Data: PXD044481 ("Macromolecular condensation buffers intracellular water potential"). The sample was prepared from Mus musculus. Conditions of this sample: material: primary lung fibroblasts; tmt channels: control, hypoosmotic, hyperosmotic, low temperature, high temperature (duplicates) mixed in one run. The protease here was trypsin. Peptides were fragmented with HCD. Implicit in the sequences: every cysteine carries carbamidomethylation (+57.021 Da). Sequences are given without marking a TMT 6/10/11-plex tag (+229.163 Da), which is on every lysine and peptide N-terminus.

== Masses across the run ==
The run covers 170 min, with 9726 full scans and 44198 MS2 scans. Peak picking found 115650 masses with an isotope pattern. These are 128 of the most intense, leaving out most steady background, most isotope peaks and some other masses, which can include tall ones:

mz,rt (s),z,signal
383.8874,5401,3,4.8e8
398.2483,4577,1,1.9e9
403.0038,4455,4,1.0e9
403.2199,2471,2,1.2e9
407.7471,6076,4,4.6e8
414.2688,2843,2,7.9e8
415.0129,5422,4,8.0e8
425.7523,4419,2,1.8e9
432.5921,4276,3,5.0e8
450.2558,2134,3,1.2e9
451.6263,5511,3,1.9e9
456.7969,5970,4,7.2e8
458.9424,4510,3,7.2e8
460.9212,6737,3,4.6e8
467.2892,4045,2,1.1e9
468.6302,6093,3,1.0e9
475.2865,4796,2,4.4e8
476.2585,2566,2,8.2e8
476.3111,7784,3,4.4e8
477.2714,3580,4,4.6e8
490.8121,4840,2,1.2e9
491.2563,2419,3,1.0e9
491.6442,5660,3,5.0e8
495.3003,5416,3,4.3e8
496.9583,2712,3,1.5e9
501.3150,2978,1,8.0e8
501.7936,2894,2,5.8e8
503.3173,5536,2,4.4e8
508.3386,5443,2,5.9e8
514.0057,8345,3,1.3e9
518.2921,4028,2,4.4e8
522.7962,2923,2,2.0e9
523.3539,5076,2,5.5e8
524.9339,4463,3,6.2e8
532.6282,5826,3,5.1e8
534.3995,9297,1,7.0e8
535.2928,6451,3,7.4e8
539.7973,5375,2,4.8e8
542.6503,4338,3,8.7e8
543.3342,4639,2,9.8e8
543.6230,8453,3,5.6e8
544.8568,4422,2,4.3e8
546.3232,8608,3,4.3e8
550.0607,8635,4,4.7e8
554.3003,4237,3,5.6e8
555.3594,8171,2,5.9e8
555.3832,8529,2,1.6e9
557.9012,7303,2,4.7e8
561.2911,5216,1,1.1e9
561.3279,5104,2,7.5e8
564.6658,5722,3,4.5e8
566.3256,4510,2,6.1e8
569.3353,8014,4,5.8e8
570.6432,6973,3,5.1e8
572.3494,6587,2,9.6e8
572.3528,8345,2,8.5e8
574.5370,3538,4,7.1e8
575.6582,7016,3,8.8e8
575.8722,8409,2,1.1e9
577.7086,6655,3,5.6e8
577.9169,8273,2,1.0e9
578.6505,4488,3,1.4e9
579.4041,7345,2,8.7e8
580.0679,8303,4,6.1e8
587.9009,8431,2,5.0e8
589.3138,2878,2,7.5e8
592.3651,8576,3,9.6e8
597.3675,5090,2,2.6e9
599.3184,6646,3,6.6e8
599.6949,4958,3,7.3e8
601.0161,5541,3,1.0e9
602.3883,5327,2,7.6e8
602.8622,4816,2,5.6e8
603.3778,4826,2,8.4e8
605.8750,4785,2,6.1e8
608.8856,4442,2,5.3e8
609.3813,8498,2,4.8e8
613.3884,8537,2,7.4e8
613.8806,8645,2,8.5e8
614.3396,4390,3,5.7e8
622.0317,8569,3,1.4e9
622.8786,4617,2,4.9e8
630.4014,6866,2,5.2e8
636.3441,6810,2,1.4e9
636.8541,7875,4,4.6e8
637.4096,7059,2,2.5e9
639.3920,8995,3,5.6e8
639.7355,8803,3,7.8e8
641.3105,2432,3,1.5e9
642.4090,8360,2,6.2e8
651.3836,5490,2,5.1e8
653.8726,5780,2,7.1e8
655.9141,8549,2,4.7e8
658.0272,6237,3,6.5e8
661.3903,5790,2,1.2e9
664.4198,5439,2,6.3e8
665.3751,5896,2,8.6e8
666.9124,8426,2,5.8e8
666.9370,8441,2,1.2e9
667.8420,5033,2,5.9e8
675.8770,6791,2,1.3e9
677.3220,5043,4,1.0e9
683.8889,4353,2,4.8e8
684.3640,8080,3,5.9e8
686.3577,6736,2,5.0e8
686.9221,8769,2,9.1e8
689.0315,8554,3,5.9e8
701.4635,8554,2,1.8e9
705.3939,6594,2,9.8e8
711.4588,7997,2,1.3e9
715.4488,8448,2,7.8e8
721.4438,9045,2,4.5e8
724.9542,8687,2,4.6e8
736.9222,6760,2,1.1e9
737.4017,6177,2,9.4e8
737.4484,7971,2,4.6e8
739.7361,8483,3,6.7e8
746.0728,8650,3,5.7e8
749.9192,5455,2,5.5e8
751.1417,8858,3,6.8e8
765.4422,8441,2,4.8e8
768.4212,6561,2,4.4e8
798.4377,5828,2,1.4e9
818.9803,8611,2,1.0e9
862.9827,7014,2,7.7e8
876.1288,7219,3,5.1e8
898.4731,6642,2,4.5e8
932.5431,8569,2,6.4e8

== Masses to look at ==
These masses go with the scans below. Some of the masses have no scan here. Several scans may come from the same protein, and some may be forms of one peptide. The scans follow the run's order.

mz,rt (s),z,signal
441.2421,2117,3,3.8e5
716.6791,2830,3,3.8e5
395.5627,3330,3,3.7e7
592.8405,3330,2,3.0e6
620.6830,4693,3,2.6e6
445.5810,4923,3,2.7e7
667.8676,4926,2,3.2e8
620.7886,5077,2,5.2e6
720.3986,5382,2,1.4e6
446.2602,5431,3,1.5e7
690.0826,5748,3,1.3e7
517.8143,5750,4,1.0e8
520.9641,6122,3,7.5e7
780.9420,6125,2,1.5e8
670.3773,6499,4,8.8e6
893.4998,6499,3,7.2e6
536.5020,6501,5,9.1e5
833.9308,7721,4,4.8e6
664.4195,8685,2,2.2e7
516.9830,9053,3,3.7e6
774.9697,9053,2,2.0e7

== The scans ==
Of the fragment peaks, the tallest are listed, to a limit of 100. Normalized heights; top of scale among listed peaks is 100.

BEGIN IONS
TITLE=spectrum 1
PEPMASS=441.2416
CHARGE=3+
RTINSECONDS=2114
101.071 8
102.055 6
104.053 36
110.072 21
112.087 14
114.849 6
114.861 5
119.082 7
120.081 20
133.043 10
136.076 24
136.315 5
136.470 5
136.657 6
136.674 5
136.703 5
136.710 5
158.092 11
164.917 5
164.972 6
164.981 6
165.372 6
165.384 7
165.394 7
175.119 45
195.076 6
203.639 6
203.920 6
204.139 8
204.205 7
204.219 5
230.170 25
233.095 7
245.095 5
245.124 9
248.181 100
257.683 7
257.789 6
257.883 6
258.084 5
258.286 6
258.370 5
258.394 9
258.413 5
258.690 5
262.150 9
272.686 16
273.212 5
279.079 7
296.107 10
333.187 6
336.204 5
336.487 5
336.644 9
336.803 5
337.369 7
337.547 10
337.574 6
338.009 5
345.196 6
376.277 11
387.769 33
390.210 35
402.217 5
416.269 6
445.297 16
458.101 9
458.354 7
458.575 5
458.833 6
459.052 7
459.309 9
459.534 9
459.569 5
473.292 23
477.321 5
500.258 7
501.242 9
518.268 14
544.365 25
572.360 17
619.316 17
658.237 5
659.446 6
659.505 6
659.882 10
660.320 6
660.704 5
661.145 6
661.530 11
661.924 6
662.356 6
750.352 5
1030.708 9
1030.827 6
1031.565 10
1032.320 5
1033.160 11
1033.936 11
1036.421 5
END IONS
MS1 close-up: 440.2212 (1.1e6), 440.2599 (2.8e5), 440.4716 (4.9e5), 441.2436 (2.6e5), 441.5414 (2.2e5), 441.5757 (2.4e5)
Best match: VSGVMTQGASR
Confidence: almost certain
Peak annotations: 175.12 y(1), 104.05 imm(M), 390.21 y(4), 230.17 cleaved tag, 544.37 a(4), 473.29 b(3), 572.36 b(4), 619.32 y(6), 445.30 a(3), 112.09 imm(R-NH3), 518.27 y(5), 158.09 y(1)-NH3, 501.24 y(5)-NH3, 245.12 y(2)-NH3, 262.15 y(2), 101.07 imm(Q), 500.26 y(5)-H2O, 333.19 y(3), 416.27 b(2), 750.35 y(7)

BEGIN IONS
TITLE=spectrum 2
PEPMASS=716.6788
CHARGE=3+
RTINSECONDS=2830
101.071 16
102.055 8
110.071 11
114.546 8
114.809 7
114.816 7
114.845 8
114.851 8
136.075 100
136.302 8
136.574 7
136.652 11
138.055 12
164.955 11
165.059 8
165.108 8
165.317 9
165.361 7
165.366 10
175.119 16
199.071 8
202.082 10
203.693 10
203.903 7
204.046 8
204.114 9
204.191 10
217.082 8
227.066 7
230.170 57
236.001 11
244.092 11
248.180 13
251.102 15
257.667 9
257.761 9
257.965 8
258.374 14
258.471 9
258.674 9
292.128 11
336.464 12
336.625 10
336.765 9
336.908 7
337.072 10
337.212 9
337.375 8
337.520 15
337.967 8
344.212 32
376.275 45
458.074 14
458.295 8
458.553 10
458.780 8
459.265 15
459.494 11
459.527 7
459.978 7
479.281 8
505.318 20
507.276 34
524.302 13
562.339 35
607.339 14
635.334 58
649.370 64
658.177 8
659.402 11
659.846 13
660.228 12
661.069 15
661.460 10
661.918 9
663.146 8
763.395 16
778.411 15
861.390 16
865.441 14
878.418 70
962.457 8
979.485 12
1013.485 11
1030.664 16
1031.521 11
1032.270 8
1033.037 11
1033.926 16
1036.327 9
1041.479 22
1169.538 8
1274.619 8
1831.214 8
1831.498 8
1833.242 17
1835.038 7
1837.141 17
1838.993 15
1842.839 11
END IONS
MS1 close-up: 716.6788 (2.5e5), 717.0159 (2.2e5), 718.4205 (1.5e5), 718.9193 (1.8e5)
Best match: NYQQN(+0.98)YQNSESGEK
Confidence: almost certain
Peak annotations: 136.08 imm(Y), 878.42 b(5), 649.37 y(4), 635.33 b(3), 230.17 cleaved tag, 376.28 y(1), 562.34 y(3), 507.28 b(2), 344.21 b(1), 1041.48 b(6), 505.32 y(2), 101.07 imm(Q), 763.40 b(4), 861.39 b(5)-NH3, 778.41 y(5), 607.34 a(3), 865.44 y(6), 979.49 y(7), 1013.49 a(6), 292.13 int. YQ, 244.09 int. QN(+0.98), 202.08 int. NS, 479.28 a(2), 102.06 imm(E), 962.46 y(7)-NH3, 199.07 int. SE-H2O, 217.08 int. SE, 1169.54 b(7)

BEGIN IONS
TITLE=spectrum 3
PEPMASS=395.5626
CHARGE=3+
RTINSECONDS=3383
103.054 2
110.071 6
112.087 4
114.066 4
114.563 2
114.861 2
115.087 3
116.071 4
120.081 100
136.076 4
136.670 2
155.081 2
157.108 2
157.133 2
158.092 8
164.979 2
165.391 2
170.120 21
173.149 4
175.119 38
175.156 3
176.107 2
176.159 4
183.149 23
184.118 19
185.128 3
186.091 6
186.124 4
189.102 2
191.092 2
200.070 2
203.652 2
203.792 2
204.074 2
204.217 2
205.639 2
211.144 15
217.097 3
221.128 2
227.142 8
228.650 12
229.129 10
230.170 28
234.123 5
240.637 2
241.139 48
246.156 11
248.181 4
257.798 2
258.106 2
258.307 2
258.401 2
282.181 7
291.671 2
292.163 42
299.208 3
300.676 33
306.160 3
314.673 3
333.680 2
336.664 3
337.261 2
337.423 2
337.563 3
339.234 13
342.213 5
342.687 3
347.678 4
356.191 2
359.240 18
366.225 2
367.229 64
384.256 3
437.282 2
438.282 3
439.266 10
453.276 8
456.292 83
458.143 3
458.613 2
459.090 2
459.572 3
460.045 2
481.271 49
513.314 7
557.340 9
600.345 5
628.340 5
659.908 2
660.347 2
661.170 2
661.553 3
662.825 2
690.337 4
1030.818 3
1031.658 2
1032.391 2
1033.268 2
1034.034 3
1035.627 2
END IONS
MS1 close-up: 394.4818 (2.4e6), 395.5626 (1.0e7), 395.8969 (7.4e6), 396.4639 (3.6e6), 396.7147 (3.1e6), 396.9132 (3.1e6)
Best match: HNFTPLAR
Confidence: almost certain
Peak annotations: 120.08 imm(F), 456.29 y(4), 367.23 b(1), 481.27 b(2), 241.14 b(2)²⁺, 175.12 y(1), 230.17 cleaved tag, 183.15 int. PL-CO, 184.12 b(1)²⁺, 359.24 y(3), 211.14 int. PL, 339.23 a(1), 228.65 y(4)²⁺, 246.16 y(2), 229.13 y(2)-NH3, 439.27 y(4)-NH3, 557.34 y(5), 158.09 y(1)-NH3, 453.28 a(2), 282.18 int. PLA, 110.07 imm(H), 342.21 y(3)-NH3, 628.34 b(3), 600.35 a(3), 112.09 imm(R-NH3), 314.67 b(3)²⁺, 185.13 int. LA, 306.16 b(3)-NH3²⁺, 438.28 y(4)-H2O, 157.11 y(1)-H2O, 157.13 int. LA-CO, 356.19 b(4)-H2O²⁺

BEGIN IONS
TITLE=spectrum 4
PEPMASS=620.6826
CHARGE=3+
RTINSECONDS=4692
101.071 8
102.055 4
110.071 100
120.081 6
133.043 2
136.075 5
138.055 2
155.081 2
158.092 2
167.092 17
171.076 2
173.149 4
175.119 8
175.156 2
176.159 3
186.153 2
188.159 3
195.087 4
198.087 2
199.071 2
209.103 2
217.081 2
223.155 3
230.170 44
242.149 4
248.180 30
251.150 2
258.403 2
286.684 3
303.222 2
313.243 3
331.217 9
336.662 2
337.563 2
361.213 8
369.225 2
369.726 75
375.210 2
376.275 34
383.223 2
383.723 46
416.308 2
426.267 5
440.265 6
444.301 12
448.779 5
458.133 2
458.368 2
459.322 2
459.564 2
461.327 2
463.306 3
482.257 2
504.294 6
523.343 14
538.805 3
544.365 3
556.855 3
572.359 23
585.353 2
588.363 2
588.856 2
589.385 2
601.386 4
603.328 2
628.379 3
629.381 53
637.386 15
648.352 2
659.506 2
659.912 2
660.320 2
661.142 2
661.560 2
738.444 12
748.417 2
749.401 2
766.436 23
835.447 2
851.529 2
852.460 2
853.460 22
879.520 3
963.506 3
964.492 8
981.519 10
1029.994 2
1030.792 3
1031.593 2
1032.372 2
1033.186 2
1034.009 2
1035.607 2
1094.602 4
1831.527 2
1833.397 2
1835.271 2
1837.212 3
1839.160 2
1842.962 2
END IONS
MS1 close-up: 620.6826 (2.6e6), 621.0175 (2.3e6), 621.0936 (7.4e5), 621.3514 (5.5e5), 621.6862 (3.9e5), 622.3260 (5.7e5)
Best match: TIQGHLQSENFK
Confidence: almost certain
Peak annotations: 110.07 imm(H), 629.38 b(4), 383.72 b(5)²⁺, 230.17 cleaved tag, 376.28 y(1), 766.44 b(5), 572.36 b(3), 853.46 y(5), 167.09 int. GH-CO, 637.39 y(3), 523.34 y(2), 444.30 b(2), 738.44 a(5), 981.52 y(6), 331.22 b(1), 964.49 y(6)-NH3, 101.07 imm(Q), 440.27 b(6)²⁺, 120.08 imm(F), 504.29 b(7)²⁺, 601.39 a(4), 242.15 int. IQ, 195.09 int. GH, 102.06 imm(E), 963.51 y(6)-H2O, 879.52 b(6), 223.16 int. HL-CO, 538.81 b(8)-H2O²⁺, 544.37 a(3), 416.31 a(2), 748.42 y(4)-H2O, 603.33 b(9)-H2O²⁺, 217.08 int. SE, 199.07 int. SE-H2O, 835.45 y(5)-H2O, 251.15 int. HL, 482.26 y(6)-H2O²⁺, 303.22 a(1), 851.53 a(6), 375.21 b(5)-NH3²⁺

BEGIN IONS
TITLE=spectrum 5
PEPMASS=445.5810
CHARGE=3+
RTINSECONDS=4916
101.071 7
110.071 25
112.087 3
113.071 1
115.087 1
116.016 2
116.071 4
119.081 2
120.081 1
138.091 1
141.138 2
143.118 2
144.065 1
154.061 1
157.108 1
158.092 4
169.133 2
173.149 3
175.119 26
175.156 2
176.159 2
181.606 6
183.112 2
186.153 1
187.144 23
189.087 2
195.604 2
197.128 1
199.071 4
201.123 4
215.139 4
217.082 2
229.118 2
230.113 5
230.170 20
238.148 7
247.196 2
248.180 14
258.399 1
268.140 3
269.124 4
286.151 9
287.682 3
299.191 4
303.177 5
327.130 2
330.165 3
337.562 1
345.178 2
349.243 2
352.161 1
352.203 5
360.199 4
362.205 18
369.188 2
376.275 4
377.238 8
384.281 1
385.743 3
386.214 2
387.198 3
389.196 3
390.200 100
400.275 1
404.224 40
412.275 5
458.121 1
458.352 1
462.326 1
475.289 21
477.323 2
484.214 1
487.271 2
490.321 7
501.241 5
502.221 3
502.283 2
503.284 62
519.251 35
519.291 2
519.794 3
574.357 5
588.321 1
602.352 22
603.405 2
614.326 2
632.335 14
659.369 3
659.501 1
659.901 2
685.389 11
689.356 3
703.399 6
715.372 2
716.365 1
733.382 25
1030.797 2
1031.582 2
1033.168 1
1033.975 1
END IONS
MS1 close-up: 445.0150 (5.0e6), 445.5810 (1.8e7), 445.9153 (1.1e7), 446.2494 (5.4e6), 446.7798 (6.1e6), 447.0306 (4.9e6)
Best match: CLVTLDTQR
Confidence: almost certain
Peak annotations: 390.20 b(1), 503.28 b(2), 404.22 y(3), 519.25 y(4), 175.12 y(1), 733.38 y(6), 187.14 int. TL-CO, 602.35 b(3), 475.29 a(2), 230.17 cleaved tag, 362.21 a(1), 632.34 y(5), 685.39 b(4)-H2O, 286.15 y(2)-NH3, 101.07 imm(Q), 703.40 b(4), 501.24 y(4)-H2O, 230.11 int. TQ, 303.18 y(2), 574.36 a(3), 158.09 y(1)-NH3, 215.14 int. TL, 201.12 int. VT, 199.07 int. DT-H2O, 112.09 imm(R-NH3), 387.20 y(3)-NH3, 502.22 y(4)-NH3, 330.17 int. TLD, 715.37 y(6)-H2O, 229.12 int. LD, 217.08 int. DT, 189.09 int. DT-CO, 386.21 y(3)-H2O, 614.33 y(5)-H2O, 183.11 int. VT-H2O, 157.11 y(1)-H2O, 197.13 int. TL-H2O

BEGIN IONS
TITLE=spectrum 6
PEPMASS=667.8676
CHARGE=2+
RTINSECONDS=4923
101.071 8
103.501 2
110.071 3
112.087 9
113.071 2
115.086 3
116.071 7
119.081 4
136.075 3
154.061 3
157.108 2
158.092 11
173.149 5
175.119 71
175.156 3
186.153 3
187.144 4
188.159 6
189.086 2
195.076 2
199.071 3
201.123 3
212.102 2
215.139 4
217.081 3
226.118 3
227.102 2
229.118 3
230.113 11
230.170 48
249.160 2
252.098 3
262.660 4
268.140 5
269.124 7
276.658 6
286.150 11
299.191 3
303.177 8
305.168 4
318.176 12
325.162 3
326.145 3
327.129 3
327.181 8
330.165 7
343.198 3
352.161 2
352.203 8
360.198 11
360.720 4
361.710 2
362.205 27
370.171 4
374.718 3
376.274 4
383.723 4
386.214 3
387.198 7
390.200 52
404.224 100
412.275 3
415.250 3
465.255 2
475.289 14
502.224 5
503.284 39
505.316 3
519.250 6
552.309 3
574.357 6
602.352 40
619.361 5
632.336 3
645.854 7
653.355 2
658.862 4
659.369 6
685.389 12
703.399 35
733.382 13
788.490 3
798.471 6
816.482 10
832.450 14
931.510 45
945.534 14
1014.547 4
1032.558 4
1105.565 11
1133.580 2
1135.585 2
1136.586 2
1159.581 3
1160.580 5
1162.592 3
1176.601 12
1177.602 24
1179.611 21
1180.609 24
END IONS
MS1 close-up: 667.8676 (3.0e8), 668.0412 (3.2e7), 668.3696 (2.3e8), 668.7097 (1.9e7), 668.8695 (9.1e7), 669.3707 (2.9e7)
Same neutral mass as scan 5, in a different charge state and at about the same time. Shared peaks include that scan's b(3), b(4), y(1), y(2), y(3), y(4), y(5) and y(6).
Best match: CLVTLDTQR
Confidence: almost certain
Peak annotations: 404.22 y(3), 175.12 y(1), 390.20 b(1), 230.17 cleaved tag, 931.51 b(6), 602.35 b(3), 503.28 b(2), 703.40 b(4), 362.21 a(1), 475.29 a(2), 945.53 y(8), 832.45 y(7), 733.38 y(6), 685.39 b(4)-H2O, 158.09 y(1)-NH3, 286.15 y(2)-NH3, 230.11 int. TQ, 816.48 b(5), 112.09 imm(R-NH3), 303.18 y(2), 101.07 imm(Q), 387.20 y(3)-NH3, 330.17 int. TLD, 574.36 a(3), 519.25 y(4), 798.47 b(5)-H2O, 659.37 prec-H2O²⁺ isotope, 502.22 y(4)-NH3, 187.14 int. TL-CO, 1014.55 b(7)-H2O, 658.86 prec-H2O²⁺, 1032.56 b(7), 215.14 int. TL, 632.34 y(5), 229.12 int. LD, 386.21 y(3)-H2O, 217.08 int. DT, 199.07 int. DT-H2O, 788.49 a(5), 201.12 int. VT, 157.11 y(1)-H2O, 189.09 int. DT-CO, 212.10 int. TQ-H2O

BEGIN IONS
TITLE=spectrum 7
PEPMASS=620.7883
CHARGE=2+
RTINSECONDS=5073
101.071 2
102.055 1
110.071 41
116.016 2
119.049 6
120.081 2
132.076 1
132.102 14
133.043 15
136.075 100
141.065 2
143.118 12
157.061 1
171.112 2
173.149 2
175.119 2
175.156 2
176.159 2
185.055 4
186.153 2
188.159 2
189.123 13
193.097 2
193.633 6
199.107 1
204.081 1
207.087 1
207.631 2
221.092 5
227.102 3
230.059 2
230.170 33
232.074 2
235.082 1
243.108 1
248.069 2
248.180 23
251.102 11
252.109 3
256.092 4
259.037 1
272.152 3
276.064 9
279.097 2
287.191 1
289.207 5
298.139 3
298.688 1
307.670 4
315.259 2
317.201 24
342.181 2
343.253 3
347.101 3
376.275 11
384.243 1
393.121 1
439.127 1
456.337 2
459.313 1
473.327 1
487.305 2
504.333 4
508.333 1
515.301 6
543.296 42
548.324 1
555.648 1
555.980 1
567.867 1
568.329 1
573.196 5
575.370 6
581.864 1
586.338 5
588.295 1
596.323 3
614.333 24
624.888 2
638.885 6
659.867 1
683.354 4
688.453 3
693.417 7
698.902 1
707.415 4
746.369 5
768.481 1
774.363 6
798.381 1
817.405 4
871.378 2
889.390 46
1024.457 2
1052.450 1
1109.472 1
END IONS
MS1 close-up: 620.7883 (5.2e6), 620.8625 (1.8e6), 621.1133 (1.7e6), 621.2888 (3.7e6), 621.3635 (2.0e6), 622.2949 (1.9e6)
Best match: SPEACDYGL
Confidence: almost certain
Peak annotations: 136.08 imm(Y), 889.39 b(6), 543.30 b(3), 230.17 cleaved tag, 614.33 b(4), 317.20 b(1), 133.04 imm(C(cam)), 132.10 y(1), 189.12 y(2), 251.10 int. DY-CO, 276.06 int. CD, 515.30 a(3), 774.36 b(5), 586.34 a(4), 746.37 a(5), 221.09 int. YG, 289.21 a(1), 573.20 int. PEACD, 227.10 int. PE, 347.10 int. ACD, 298.14 int. PEA, 596.32 b(4)-H2O, 279.10 int. DY, 193.10 int. YG-CO, 1024.46 a(7), 232.07 int. AC, 871.38 b(6)-H2O, 171.11 y(2)-H2O, 248.07 int. CD-CO, 102.06 imm(E), 199.11 int. PE-CO, 1052.45 b(7), 204.08 int. AC-CO, 439.13 int. CDY, 1109.47 b(8)

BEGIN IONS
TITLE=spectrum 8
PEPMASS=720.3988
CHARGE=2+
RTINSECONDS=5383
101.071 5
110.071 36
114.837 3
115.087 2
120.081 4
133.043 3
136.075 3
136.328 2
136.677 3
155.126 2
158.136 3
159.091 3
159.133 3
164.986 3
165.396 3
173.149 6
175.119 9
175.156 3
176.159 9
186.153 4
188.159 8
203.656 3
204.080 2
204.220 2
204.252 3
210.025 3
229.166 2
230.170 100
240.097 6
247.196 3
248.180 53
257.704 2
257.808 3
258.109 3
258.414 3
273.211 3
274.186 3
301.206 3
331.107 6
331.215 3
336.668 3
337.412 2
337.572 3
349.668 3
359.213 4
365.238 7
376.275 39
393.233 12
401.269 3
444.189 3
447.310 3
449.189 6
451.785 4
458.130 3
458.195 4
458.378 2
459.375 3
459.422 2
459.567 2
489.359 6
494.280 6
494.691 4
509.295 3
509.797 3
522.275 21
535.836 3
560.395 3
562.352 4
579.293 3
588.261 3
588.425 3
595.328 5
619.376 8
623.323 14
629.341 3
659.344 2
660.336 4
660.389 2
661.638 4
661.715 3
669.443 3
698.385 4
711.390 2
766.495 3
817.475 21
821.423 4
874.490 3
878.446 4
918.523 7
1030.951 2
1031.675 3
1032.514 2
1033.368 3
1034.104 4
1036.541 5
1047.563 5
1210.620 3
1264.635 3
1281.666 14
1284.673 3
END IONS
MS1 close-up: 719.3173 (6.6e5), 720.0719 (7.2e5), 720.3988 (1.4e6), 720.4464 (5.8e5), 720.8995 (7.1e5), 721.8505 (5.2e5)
Best match: YETPTGWK
Confidence: almost certain
Peak annotations: 230.17 cleaved tag, 376.28 y(1), 817.48 y(5), 522.28 b(2), 623.32 b(3), 393.23 b(1), 619.38 y(3), 918.52 y(6), 365.24 a(1), 494.28 a(2), 1047.56 y(7), 595.33 a(3), 878.45 b(6), 562.35 y(2), 821.42 b(5), 136.08 imm(Y), 159.09 imm(W), 711.39 prec-H2O²⁺

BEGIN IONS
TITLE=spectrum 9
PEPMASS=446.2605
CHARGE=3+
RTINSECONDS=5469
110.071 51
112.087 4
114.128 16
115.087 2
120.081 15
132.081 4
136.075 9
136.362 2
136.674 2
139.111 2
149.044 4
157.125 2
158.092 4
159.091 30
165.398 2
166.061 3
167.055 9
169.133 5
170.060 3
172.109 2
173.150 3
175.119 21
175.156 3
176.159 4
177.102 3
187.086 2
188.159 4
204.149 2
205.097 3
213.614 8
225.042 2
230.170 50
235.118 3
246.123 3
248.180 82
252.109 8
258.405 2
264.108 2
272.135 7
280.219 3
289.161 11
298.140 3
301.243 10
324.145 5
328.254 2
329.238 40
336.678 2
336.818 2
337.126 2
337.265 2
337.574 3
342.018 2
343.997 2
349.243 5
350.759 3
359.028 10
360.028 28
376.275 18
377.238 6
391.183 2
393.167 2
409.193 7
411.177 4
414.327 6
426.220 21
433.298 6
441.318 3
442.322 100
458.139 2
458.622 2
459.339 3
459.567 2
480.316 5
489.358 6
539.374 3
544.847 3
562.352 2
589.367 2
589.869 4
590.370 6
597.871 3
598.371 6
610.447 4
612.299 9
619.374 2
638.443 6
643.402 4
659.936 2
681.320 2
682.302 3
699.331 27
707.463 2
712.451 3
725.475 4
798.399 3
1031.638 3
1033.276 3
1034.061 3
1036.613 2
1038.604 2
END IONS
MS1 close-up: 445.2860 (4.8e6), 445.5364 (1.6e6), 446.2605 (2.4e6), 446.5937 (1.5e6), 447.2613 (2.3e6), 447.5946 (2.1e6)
Best match: VLPVSWHNR
Confidence: almost certain
Peak annotations: 442.32 b(2), 110.07 imm(H), 230.17 cleaved tag, 329.24 b(1), 159.09 imm(W), 699.33 y(5), 175.12 y(1), 426.22 y(3), 289.16 y(2), 301.24 a(1), 612.30 y(4), 213.61 y(3)²⁺, 252.11 int. HN, 272.14 y(2)-NH3, 409.19 y(3)-NH3, 638.44 b(4), 414.33 a(2), 324.15 int. WH, 725.48 b(5), 158.09 y(1)-NH3, 112.09 imm(R-NH3), 411.18 int. SWH, 610.45 a(4), 798.40 y(6), 298.14 y(4)-NH3²⁺, 539.37 b(3), 682.30 y(5)-NH3, 707.46 b(5)-H2O, 681.32 y(5)-H2O, 393.17 int. SWH-H2O

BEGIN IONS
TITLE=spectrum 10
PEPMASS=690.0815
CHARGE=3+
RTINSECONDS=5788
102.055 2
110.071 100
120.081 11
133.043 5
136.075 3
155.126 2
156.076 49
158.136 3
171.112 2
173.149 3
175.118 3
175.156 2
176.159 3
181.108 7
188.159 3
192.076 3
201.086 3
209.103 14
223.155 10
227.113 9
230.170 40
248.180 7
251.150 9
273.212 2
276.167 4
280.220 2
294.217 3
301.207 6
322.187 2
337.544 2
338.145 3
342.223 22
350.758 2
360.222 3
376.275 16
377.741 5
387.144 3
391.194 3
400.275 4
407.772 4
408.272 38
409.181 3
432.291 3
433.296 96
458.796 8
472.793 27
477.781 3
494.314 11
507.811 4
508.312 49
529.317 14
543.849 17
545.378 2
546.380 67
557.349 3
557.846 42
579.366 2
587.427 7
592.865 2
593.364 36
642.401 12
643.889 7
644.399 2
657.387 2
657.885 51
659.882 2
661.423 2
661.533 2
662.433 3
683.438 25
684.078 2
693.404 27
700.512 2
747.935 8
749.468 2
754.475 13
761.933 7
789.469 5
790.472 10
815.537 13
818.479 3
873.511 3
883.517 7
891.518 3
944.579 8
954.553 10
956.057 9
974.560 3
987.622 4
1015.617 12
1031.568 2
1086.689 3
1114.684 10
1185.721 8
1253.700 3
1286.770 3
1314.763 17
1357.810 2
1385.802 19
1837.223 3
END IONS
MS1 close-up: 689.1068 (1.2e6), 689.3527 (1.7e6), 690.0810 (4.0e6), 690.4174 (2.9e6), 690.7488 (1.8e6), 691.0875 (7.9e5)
Best match: KLDEAVAEAHLGK
Confidence: almost certain
Peak annotations: 110.07 imm(H), 433.30 y(2), 546.38 y(3), 657.89 b(8)²⁺, 508.31 b(5)²⁺, 557.85 b(6)²⁺, 230.17 cleaved tag, 408.27 b(3)²⁺, 593.36 b(7)²⁺, 693.40 b(9)²⁺, 472.79 b(4)²⁺, 683.44 y(4), 342.22 y(4)²⁺, 1385.80 b(9), 1314.76 b(8), 376.28 y(1), 209.10 int. AH, 815.54 b(3), 754.48 y(5), 1015.62 b(5), 1114.68 b(6), 223.16 int. HL-CO, 954.55 y(7), 251.15 int. HL, 944.58 b(4), 1185.72 b(7), 181.11 int. AH-CO, 883.52 y(6), 761.93 b(10)²⁺, 587.43 b(1), 377.74 y(5)²⁺, 987.62 a(5), 294.22 b(1)²⁺, 338.15 int. EAH, 1086.69 a(6), 201.09 int. EA, 818.48 b(11)²⁺, 409.18 int. AEAH, 1286.77 a(8), 477.78 y(7)²⁺, 1253.70 y(10), 322.19 int. AHL, 700.51 b(2), 1357.81 a(9), 102.06 imm(E), 684.08 prec-H2O³⁺, 350.76 b(2)²⁺, 171.11 int. AV

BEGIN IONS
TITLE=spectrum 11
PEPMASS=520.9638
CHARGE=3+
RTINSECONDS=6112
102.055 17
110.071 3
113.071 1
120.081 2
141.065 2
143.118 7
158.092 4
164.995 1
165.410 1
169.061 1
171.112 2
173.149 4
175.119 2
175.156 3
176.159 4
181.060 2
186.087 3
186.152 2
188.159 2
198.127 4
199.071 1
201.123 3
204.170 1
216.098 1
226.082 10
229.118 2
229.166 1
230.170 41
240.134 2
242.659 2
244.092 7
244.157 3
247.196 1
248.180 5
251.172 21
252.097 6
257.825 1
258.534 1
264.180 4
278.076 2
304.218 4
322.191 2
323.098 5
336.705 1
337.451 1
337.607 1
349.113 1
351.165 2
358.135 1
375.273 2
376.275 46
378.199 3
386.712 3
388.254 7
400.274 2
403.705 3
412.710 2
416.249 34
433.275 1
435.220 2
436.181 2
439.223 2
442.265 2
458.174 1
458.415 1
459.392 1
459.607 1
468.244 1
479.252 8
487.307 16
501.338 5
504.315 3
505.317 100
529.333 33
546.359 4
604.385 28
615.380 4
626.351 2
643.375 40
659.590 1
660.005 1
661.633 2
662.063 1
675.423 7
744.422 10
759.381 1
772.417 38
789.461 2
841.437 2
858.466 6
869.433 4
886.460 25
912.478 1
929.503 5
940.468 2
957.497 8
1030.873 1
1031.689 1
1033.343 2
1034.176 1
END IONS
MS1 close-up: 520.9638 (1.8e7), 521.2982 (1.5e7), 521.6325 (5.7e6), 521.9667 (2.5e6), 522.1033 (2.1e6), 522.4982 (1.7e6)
Best match: WLNENAVEK
Confidence: almost certain
Peak annotations: 505.32 y(2), 376.28 y(1), 230.17 cleaved tag, 643.38 b(3), 772.42 b(4), 416.25 b(1), 529.33 b(2), 604.39 y(3), 886.46 b(5), 102.06 imm(E), 487.31 y(2)-H2O, 744.42 a(4), 226.08 int. NE-H2O, 957.50 b(6), 675.42 y(4), 388.25 a(1), 143.12 int. AV-CO, 244.09 int. NE, 858.47 a(5), 501.34 a(2), 929.50 a(6), 615.38 a(3), 869.43 b(5)-NH3, 158.09 int. NA-CO, 244.16 y(2)-H2O²⁺, 201.12 int. VE-CO, 186.09 int. NA, 789.46 y(5), 171.11 int. AV, 229.12 int. VE, 940.47 b(6)-NH3, 626.35 b(3)-NH3, 216.10 int. NE-CO, 358.14 int. NEN

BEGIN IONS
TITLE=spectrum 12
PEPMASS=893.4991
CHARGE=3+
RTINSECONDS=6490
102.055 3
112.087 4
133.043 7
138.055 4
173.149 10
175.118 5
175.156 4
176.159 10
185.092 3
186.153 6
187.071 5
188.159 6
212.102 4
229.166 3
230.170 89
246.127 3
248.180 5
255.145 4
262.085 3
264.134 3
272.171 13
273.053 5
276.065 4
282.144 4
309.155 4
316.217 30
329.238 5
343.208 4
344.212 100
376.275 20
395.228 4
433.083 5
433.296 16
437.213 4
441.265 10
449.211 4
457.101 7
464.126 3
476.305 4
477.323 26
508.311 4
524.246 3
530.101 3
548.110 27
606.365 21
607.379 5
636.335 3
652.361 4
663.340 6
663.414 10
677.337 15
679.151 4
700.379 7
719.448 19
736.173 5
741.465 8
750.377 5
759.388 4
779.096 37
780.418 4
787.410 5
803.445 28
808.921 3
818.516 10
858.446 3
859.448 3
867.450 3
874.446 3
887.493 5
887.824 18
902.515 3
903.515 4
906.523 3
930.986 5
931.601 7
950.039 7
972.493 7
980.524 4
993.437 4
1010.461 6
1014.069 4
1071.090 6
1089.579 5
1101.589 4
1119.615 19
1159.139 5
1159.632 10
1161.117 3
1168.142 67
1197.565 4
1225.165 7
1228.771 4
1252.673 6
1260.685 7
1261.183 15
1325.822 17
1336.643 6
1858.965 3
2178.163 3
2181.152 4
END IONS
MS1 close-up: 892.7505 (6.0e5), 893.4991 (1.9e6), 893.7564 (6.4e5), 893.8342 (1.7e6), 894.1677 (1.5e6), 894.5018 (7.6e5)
Best match: NPPNQSSNERPPSLLVIETK
Confidence: almost certain
Peak annotations: 344.21 b(1), 230.17 cleaved tag, 1168.14 y(19)²⁺, 779.10 y(19)³⁺, 316.22 a(1), 477.32 y(2), 606.37 y(3), 376.28 y(1), 1119.62 y(18)²⁺, 719.45 y(4), 887.82 prec-NH3³⁺, 1325.82 y(10), 677.34 b(10)²⁺, 818.52 y(5), 441.27 b(2), 1159.63 y(19)-NH3²⁺, 663.41 y(10)²⁺, 741.47 y(11)²⁺, 950.04 y(15)²⁺, 931.60 y(6), 1071.09 y(17)²⁺, 1336.64 b(10)-NH3, 607.38 int. PPSLLV, 887.49 prec-H2O³⁺, 930.99 b(15)²⁺, 1159.14 y(19)-H2O²⁺, 980.52 b(16)²⁺, 1101.59 b(18)²⁺, 437.21 int. PPNQ, 1228.77 y(9), 1014.07 y(16)²⁺, 1197.57 b(9), 508.31 int. PPSLL, 282.14 int. PPS, 652.36 b(4), 112.09 imm(R-NH3), 212.10 int. PN, 395.23 int. PPSL, 780.42 b(5), 309.16 int. PPN, 874.45 b(14)²⁺, 867.45 b(6), 906.52 y(14)²⁺, 524.25 int. PPNQS, 185.09 int. PS, 102.06 imm(E), 264.13 int. PPS-H2O

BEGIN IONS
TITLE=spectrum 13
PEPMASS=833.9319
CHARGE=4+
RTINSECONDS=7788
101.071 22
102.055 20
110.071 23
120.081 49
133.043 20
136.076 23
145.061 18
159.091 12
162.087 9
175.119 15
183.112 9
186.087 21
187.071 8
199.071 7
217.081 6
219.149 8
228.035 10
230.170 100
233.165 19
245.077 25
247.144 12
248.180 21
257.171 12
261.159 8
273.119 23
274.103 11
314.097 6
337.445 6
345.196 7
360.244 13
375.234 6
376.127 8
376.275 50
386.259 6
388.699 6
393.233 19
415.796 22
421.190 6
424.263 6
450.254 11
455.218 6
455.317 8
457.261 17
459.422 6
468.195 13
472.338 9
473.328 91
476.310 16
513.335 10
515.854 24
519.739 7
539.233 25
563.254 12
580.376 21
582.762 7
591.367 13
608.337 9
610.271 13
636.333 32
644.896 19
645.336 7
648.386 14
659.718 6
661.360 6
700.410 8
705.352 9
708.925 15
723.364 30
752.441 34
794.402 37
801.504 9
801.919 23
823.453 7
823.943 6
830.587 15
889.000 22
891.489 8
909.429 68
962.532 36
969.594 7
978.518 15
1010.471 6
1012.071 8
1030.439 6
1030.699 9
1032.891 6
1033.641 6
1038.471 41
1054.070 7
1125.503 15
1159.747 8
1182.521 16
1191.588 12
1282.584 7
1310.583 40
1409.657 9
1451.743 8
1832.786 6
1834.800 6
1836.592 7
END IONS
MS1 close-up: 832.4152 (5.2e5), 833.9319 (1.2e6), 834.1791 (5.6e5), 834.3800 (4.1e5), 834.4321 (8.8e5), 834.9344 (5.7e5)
Best match: YGWSADESGQVFICSQEESIKPK
Confidence: almost certain
Peak annotations: 230.17 cleaved tag, 473.33 y(2), 909.43 b(6), 376.28 y(1), 120.08 imm(F), 1038.47 b(7), 1310.58 b(10), 794.40 b(5), 962.53 y(12)²⁺, 752.44 y(9)²⁺, 636.33 b(3), 723.36 b(4), 245.08 int. DE, 515.85 y(5)²⁺, 273.12 int. SGQ, 136.08 imm(Y), 415.80 y(3)²⁺, 101.07 imm(Q), 889.00 y(11)²⁺, 580.38 y(6)²⁺, 186.09 int. GQ, 102.06 imm(E), 133.04 imm(C(cam)), 644.90 y(7)²⁺, 393.23 b(1), 233.17 int. FI-CO, 145.06 int. SG, 1182.52 b(9), 830.59 y(3), 708.93 y(8)²⁺, 1125.50 b(8), 247.14 int. VF, 159.09 imm(W), 274.10 int. SAD, 450.25 b(2), 1030.70 y(5), 705.35 b(4)-H2O, 608.34 a(3), 472.34 y(4)²⁺, 1409.66 b(11), 261.16 int. FI, 455.32 y(2)-H2O, 700.41 y(8)-NH3²⁺, 1159.75 y(6), 187.07 int. AD, 1012.07 y(13)²⁺, 376.13 int. CSQ, 219.15 int. VF-CO, 199.07 int. ES-H2O, 1282.58 a(10), 823.45 y(10)-H2O²⁺, 421.19 int. FIC, 823.94 y(10)-NH3²⁺, 1010.47 a(7), 217.08 int. ES

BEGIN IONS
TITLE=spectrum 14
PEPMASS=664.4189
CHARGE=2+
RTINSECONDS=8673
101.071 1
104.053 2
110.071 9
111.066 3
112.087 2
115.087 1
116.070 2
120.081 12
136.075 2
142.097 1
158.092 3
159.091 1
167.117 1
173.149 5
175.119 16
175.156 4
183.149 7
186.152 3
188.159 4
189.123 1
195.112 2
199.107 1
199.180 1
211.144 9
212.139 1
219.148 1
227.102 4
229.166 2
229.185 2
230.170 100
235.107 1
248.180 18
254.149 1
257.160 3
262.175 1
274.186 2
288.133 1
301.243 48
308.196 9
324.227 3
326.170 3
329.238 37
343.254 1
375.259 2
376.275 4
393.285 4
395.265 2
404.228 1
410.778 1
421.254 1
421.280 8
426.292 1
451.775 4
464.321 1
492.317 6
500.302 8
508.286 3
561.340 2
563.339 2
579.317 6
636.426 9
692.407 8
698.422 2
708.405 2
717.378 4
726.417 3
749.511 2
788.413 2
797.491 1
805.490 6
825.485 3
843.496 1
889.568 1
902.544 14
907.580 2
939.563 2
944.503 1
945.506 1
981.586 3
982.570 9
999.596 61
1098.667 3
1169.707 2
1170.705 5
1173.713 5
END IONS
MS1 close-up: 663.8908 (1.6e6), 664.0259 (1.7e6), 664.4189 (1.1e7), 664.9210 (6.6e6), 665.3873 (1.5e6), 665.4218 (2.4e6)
Best match: VPPLIASFVR
Confidence: almost certain
Peak annotations: 230.17 cleaved tag, 999.60 y(9), 301.24 a(1), 329.24 b(1), 175.12 y(1), 902.54 y(8), 120.08 imm(F), 982.57 y(9)-NH3, 308.20 int. PPL, 636.43 b(4), 211.14 int. PL, 421.28 int. PPLI, 692.41 y(6), 500.30 y(9)²⁺, 183.15 int. PL-CO, 492.32 int. PPLIA, 805.49 y(7), 451.78 y(8)²⁺, 981.59 y(9)-H2O, 257.16 y(2)-NH3, 158.09 y(1)-NH3, 508.29 y(4), 324.23 int. PLI, 749.51 b(5), 195.11 int. PP, 274.19 y(2), 907.58 b(7), 395.27 int. PLIA, 112.09 imm(R-NH3), 235.11 int. SF, 889.57 b(7)-H2O, 421.25 y(3), 426.29 b(2), 167.12 int. PP-CO, 404.23 y(3)-NH3

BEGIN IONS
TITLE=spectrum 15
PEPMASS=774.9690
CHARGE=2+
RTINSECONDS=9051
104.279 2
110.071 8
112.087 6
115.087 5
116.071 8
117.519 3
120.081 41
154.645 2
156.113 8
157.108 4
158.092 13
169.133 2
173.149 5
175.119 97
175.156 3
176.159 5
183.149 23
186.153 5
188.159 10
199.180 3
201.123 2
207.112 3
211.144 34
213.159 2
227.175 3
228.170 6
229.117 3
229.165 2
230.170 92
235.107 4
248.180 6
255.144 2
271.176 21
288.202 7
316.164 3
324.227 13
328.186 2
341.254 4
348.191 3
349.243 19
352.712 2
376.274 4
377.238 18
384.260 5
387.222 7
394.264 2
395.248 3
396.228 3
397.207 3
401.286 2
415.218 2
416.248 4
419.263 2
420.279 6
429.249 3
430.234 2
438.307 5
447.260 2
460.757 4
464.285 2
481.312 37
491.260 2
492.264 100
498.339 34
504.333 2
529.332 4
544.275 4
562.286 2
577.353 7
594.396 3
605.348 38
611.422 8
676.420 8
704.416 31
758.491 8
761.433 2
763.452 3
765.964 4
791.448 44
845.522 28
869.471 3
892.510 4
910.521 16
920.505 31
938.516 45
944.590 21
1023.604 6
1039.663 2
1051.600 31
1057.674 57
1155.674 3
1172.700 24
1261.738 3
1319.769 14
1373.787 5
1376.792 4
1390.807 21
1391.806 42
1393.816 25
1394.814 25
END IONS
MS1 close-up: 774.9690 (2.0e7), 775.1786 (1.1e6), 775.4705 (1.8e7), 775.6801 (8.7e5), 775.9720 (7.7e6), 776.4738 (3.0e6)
Best match: FDLVSFIPLLR
Confidence: almost certain
Peak annotations: 492.26 b(2), 175.12 y(1), 230.17 cleaved tag, 1057.67 y(9), 938.52 b(6), 791.45 b(5), 120.08 imm(F), 605.35 b(3), 481.31 y(4)-NH3, 211.14 int. IP, 498.34 y(4), 704.42 b(4), 1051.60 b(7), 920.51 b(6)-H2O, 845.52 y(7), 1172.70 y(10), 183.15 int. IP-CO, 944.59 y(8), 271.18 y(2)-NH3, 349.24 a(1), 377.24 b(1), 910.52 a(6), 158.09 y(1)-NH3, 324.23 int. IPL, 676.42 a(4), 611.42 y(5), 758.49 y(6), 577.35 a(3), 288.20 y(2), 112.09 imm(R-NH3), 1023.60 a(7), 384.26 y(3)-NH3, 235.11 int. SF, 157.11 y(1)-H2O, 765.96 prec-H2O²⁺, 227.18 int. LL, 199.18 int. LL-CO, 763.45 a(5), 207.11 int. SF-CO, 594.40 y(5)-NH3, 229.12 int. DL, 348.19 int. SFI, 1261.74 b(9), 1155.67 y(10)-NH3, 464.29 y(8)-NH3²⁺, 328.19 int. DLV, 213.16 int. LV, 1039.66 y(9)-H2O, 401.29 y(3), 447.26 int. LVSF, 415.22 int. DLVS, 201.12 int. DL-CO

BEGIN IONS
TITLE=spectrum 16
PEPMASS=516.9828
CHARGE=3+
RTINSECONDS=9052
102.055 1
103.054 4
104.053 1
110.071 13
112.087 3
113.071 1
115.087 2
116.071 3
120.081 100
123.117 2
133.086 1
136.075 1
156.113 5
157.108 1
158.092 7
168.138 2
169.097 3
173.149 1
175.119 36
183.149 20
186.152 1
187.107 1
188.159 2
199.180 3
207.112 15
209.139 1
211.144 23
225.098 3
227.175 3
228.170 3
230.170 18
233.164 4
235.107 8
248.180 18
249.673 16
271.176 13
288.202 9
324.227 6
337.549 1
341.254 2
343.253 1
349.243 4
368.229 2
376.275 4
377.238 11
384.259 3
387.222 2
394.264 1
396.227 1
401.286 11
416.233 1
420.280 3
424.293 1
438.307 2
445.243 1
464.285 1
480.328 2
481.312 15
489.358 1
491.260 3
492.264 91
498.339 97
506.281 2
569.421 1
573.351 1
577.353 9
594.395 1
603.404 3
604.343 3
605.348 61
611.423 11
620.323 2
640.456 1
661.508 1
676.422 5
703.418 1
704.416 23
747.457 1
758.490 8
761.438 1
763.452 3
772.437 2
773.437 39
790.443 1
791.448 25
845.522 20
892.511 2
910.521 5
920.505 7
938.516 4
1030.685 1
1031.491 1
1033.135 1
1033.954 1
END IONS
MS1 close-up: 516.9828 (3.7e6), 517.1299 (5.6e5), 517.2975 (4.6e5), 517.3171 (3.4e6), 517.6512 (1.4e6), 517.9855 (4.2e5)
Same neutral mass as scan 15, at another charge and at about the same time. The peaks in common include that scan's b(6), y(1), y(2), y(3), y(4), y(5), y(6) and y(7).
Best match: FDLVSFIPLLR
Confidence: almost certain
Peak annotations: 120.08 imm(F), 498.34 y(4), 492.26 b(2), 605.35 b(3), 773.44 b(5)-H2O, 175.12 y(1), 791.45 b(5), 704.42 b(4), 211.14 int. IP, 845.52 y(7), 183.15 int. IP-CO, 230.17 cleaved tag, 249.67 y(4)²⁺, 207.11 int. SF-CO, 481.31 y(4)-NH3, 271.18 y(2)-NH3, 401.29 y(3), 611.42 y(5), 377.24 b(1), 577.35 a(3), 288.20 y(2), 758.49 y(6), 235.11 int. SF, 158.09 y(1)-NH3, 920.51 b(6)-H2O, 324.23 int. IPL, 910.52 a(6), 676.42 a(4), 938.52 b(6), 349.24 a(1), 384.26 y(3)-NH3, 763.45 a(5), 169.10 int. VS-H2O, 112.09 imm(R-NH3), 227.18 int. LL, 199.18 int. LL-CO, 480.33 y(4)-H2O, 464.29 y(8)-NH3²⁺, 157.11 y(1)-H2O, 445.24 int. SFIP, 594.40 y(5)-NH3, 187.11 int. VS

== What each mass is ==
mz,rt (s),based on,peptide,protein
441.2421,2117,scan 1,VSGVMTQGASR,Mfge8
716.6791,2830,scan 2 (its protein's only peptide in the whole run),NYQQN(+0.98)YQNSESGEK,Ybx1 (rests on one peptide)
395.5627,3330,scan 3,HNFTPLAR,Acaa2
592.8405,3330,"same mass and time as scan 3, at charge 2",HNFTPLAR,Acaa2
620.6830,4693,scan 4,TIQGHLQSENFK,U2surp
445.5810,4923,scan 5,CLVTLDTQR,Mfge8
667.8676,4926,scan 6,CLVTLDTQR,Mfge8
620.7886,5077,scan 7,SPEACDYGL,Gsto1
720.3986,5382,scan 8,YETPTGWK,Pgm1
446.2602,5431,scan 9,VLPVSWHNR,Mfge8
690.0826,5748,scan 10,KLDEAVAEAHLGK,Ahcy
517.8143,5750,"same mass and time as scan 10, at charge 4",KLDEAVAEAHLGK,Ahcy
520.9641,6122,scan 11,WLNENAVEK,Ahcy
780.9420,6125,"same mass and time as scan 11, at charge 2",WLNENAVEK,Ahcy
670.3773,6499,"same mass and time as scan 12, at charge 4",NPPNQSSNERPPSLLVIETK,U2surp
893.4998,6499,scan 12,NPPNQSSNERPPSLLVIETK,U2surp
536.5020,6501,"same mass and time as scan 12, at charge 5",NPPNQSSNERPPSLLVIETK,U2surp
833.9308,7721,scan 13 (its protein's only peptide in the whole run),YGWSADESGQVFICSQEESIKPK,Eif3k (rests on one peptide)
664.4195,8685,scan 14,VPPLIASFVR,Gsto1
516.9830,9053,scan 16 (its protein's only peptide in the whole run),FDLVSFIPLLR,Vac14 (rests on one peptide)
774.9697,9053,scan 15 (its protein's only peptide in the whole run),FDLVSFIPLLR,Vac14 (rests on one peptide)

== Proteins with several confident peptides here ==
- Scans 1, 5, 6 and 9: 3 peptides of Lactadherin (Mfge8, P21956). These scans cover residues 79-87, 216-226 and 445-453 of its 463 residues.
- Scans 4 and 12: 2 peptides of U2 snRNP-associated SURP motif-containing protein (U2surp, Q6NV83). These scans cover residues 169-188 and 636-647 of its 1029 residues.
- Scans 7 and 14: 2 peptides of Glutathione S-transferase omega-1 (Gsto1, O09131). These scans cover residues 123-132 and 232-240 of its 240 residues.
- Scans 10 and 11: 2 peptides of Adenosylhomocysteinase (Ahcy, P50247). These scans cover residues 310-318 and 389-401 of its 432 residues.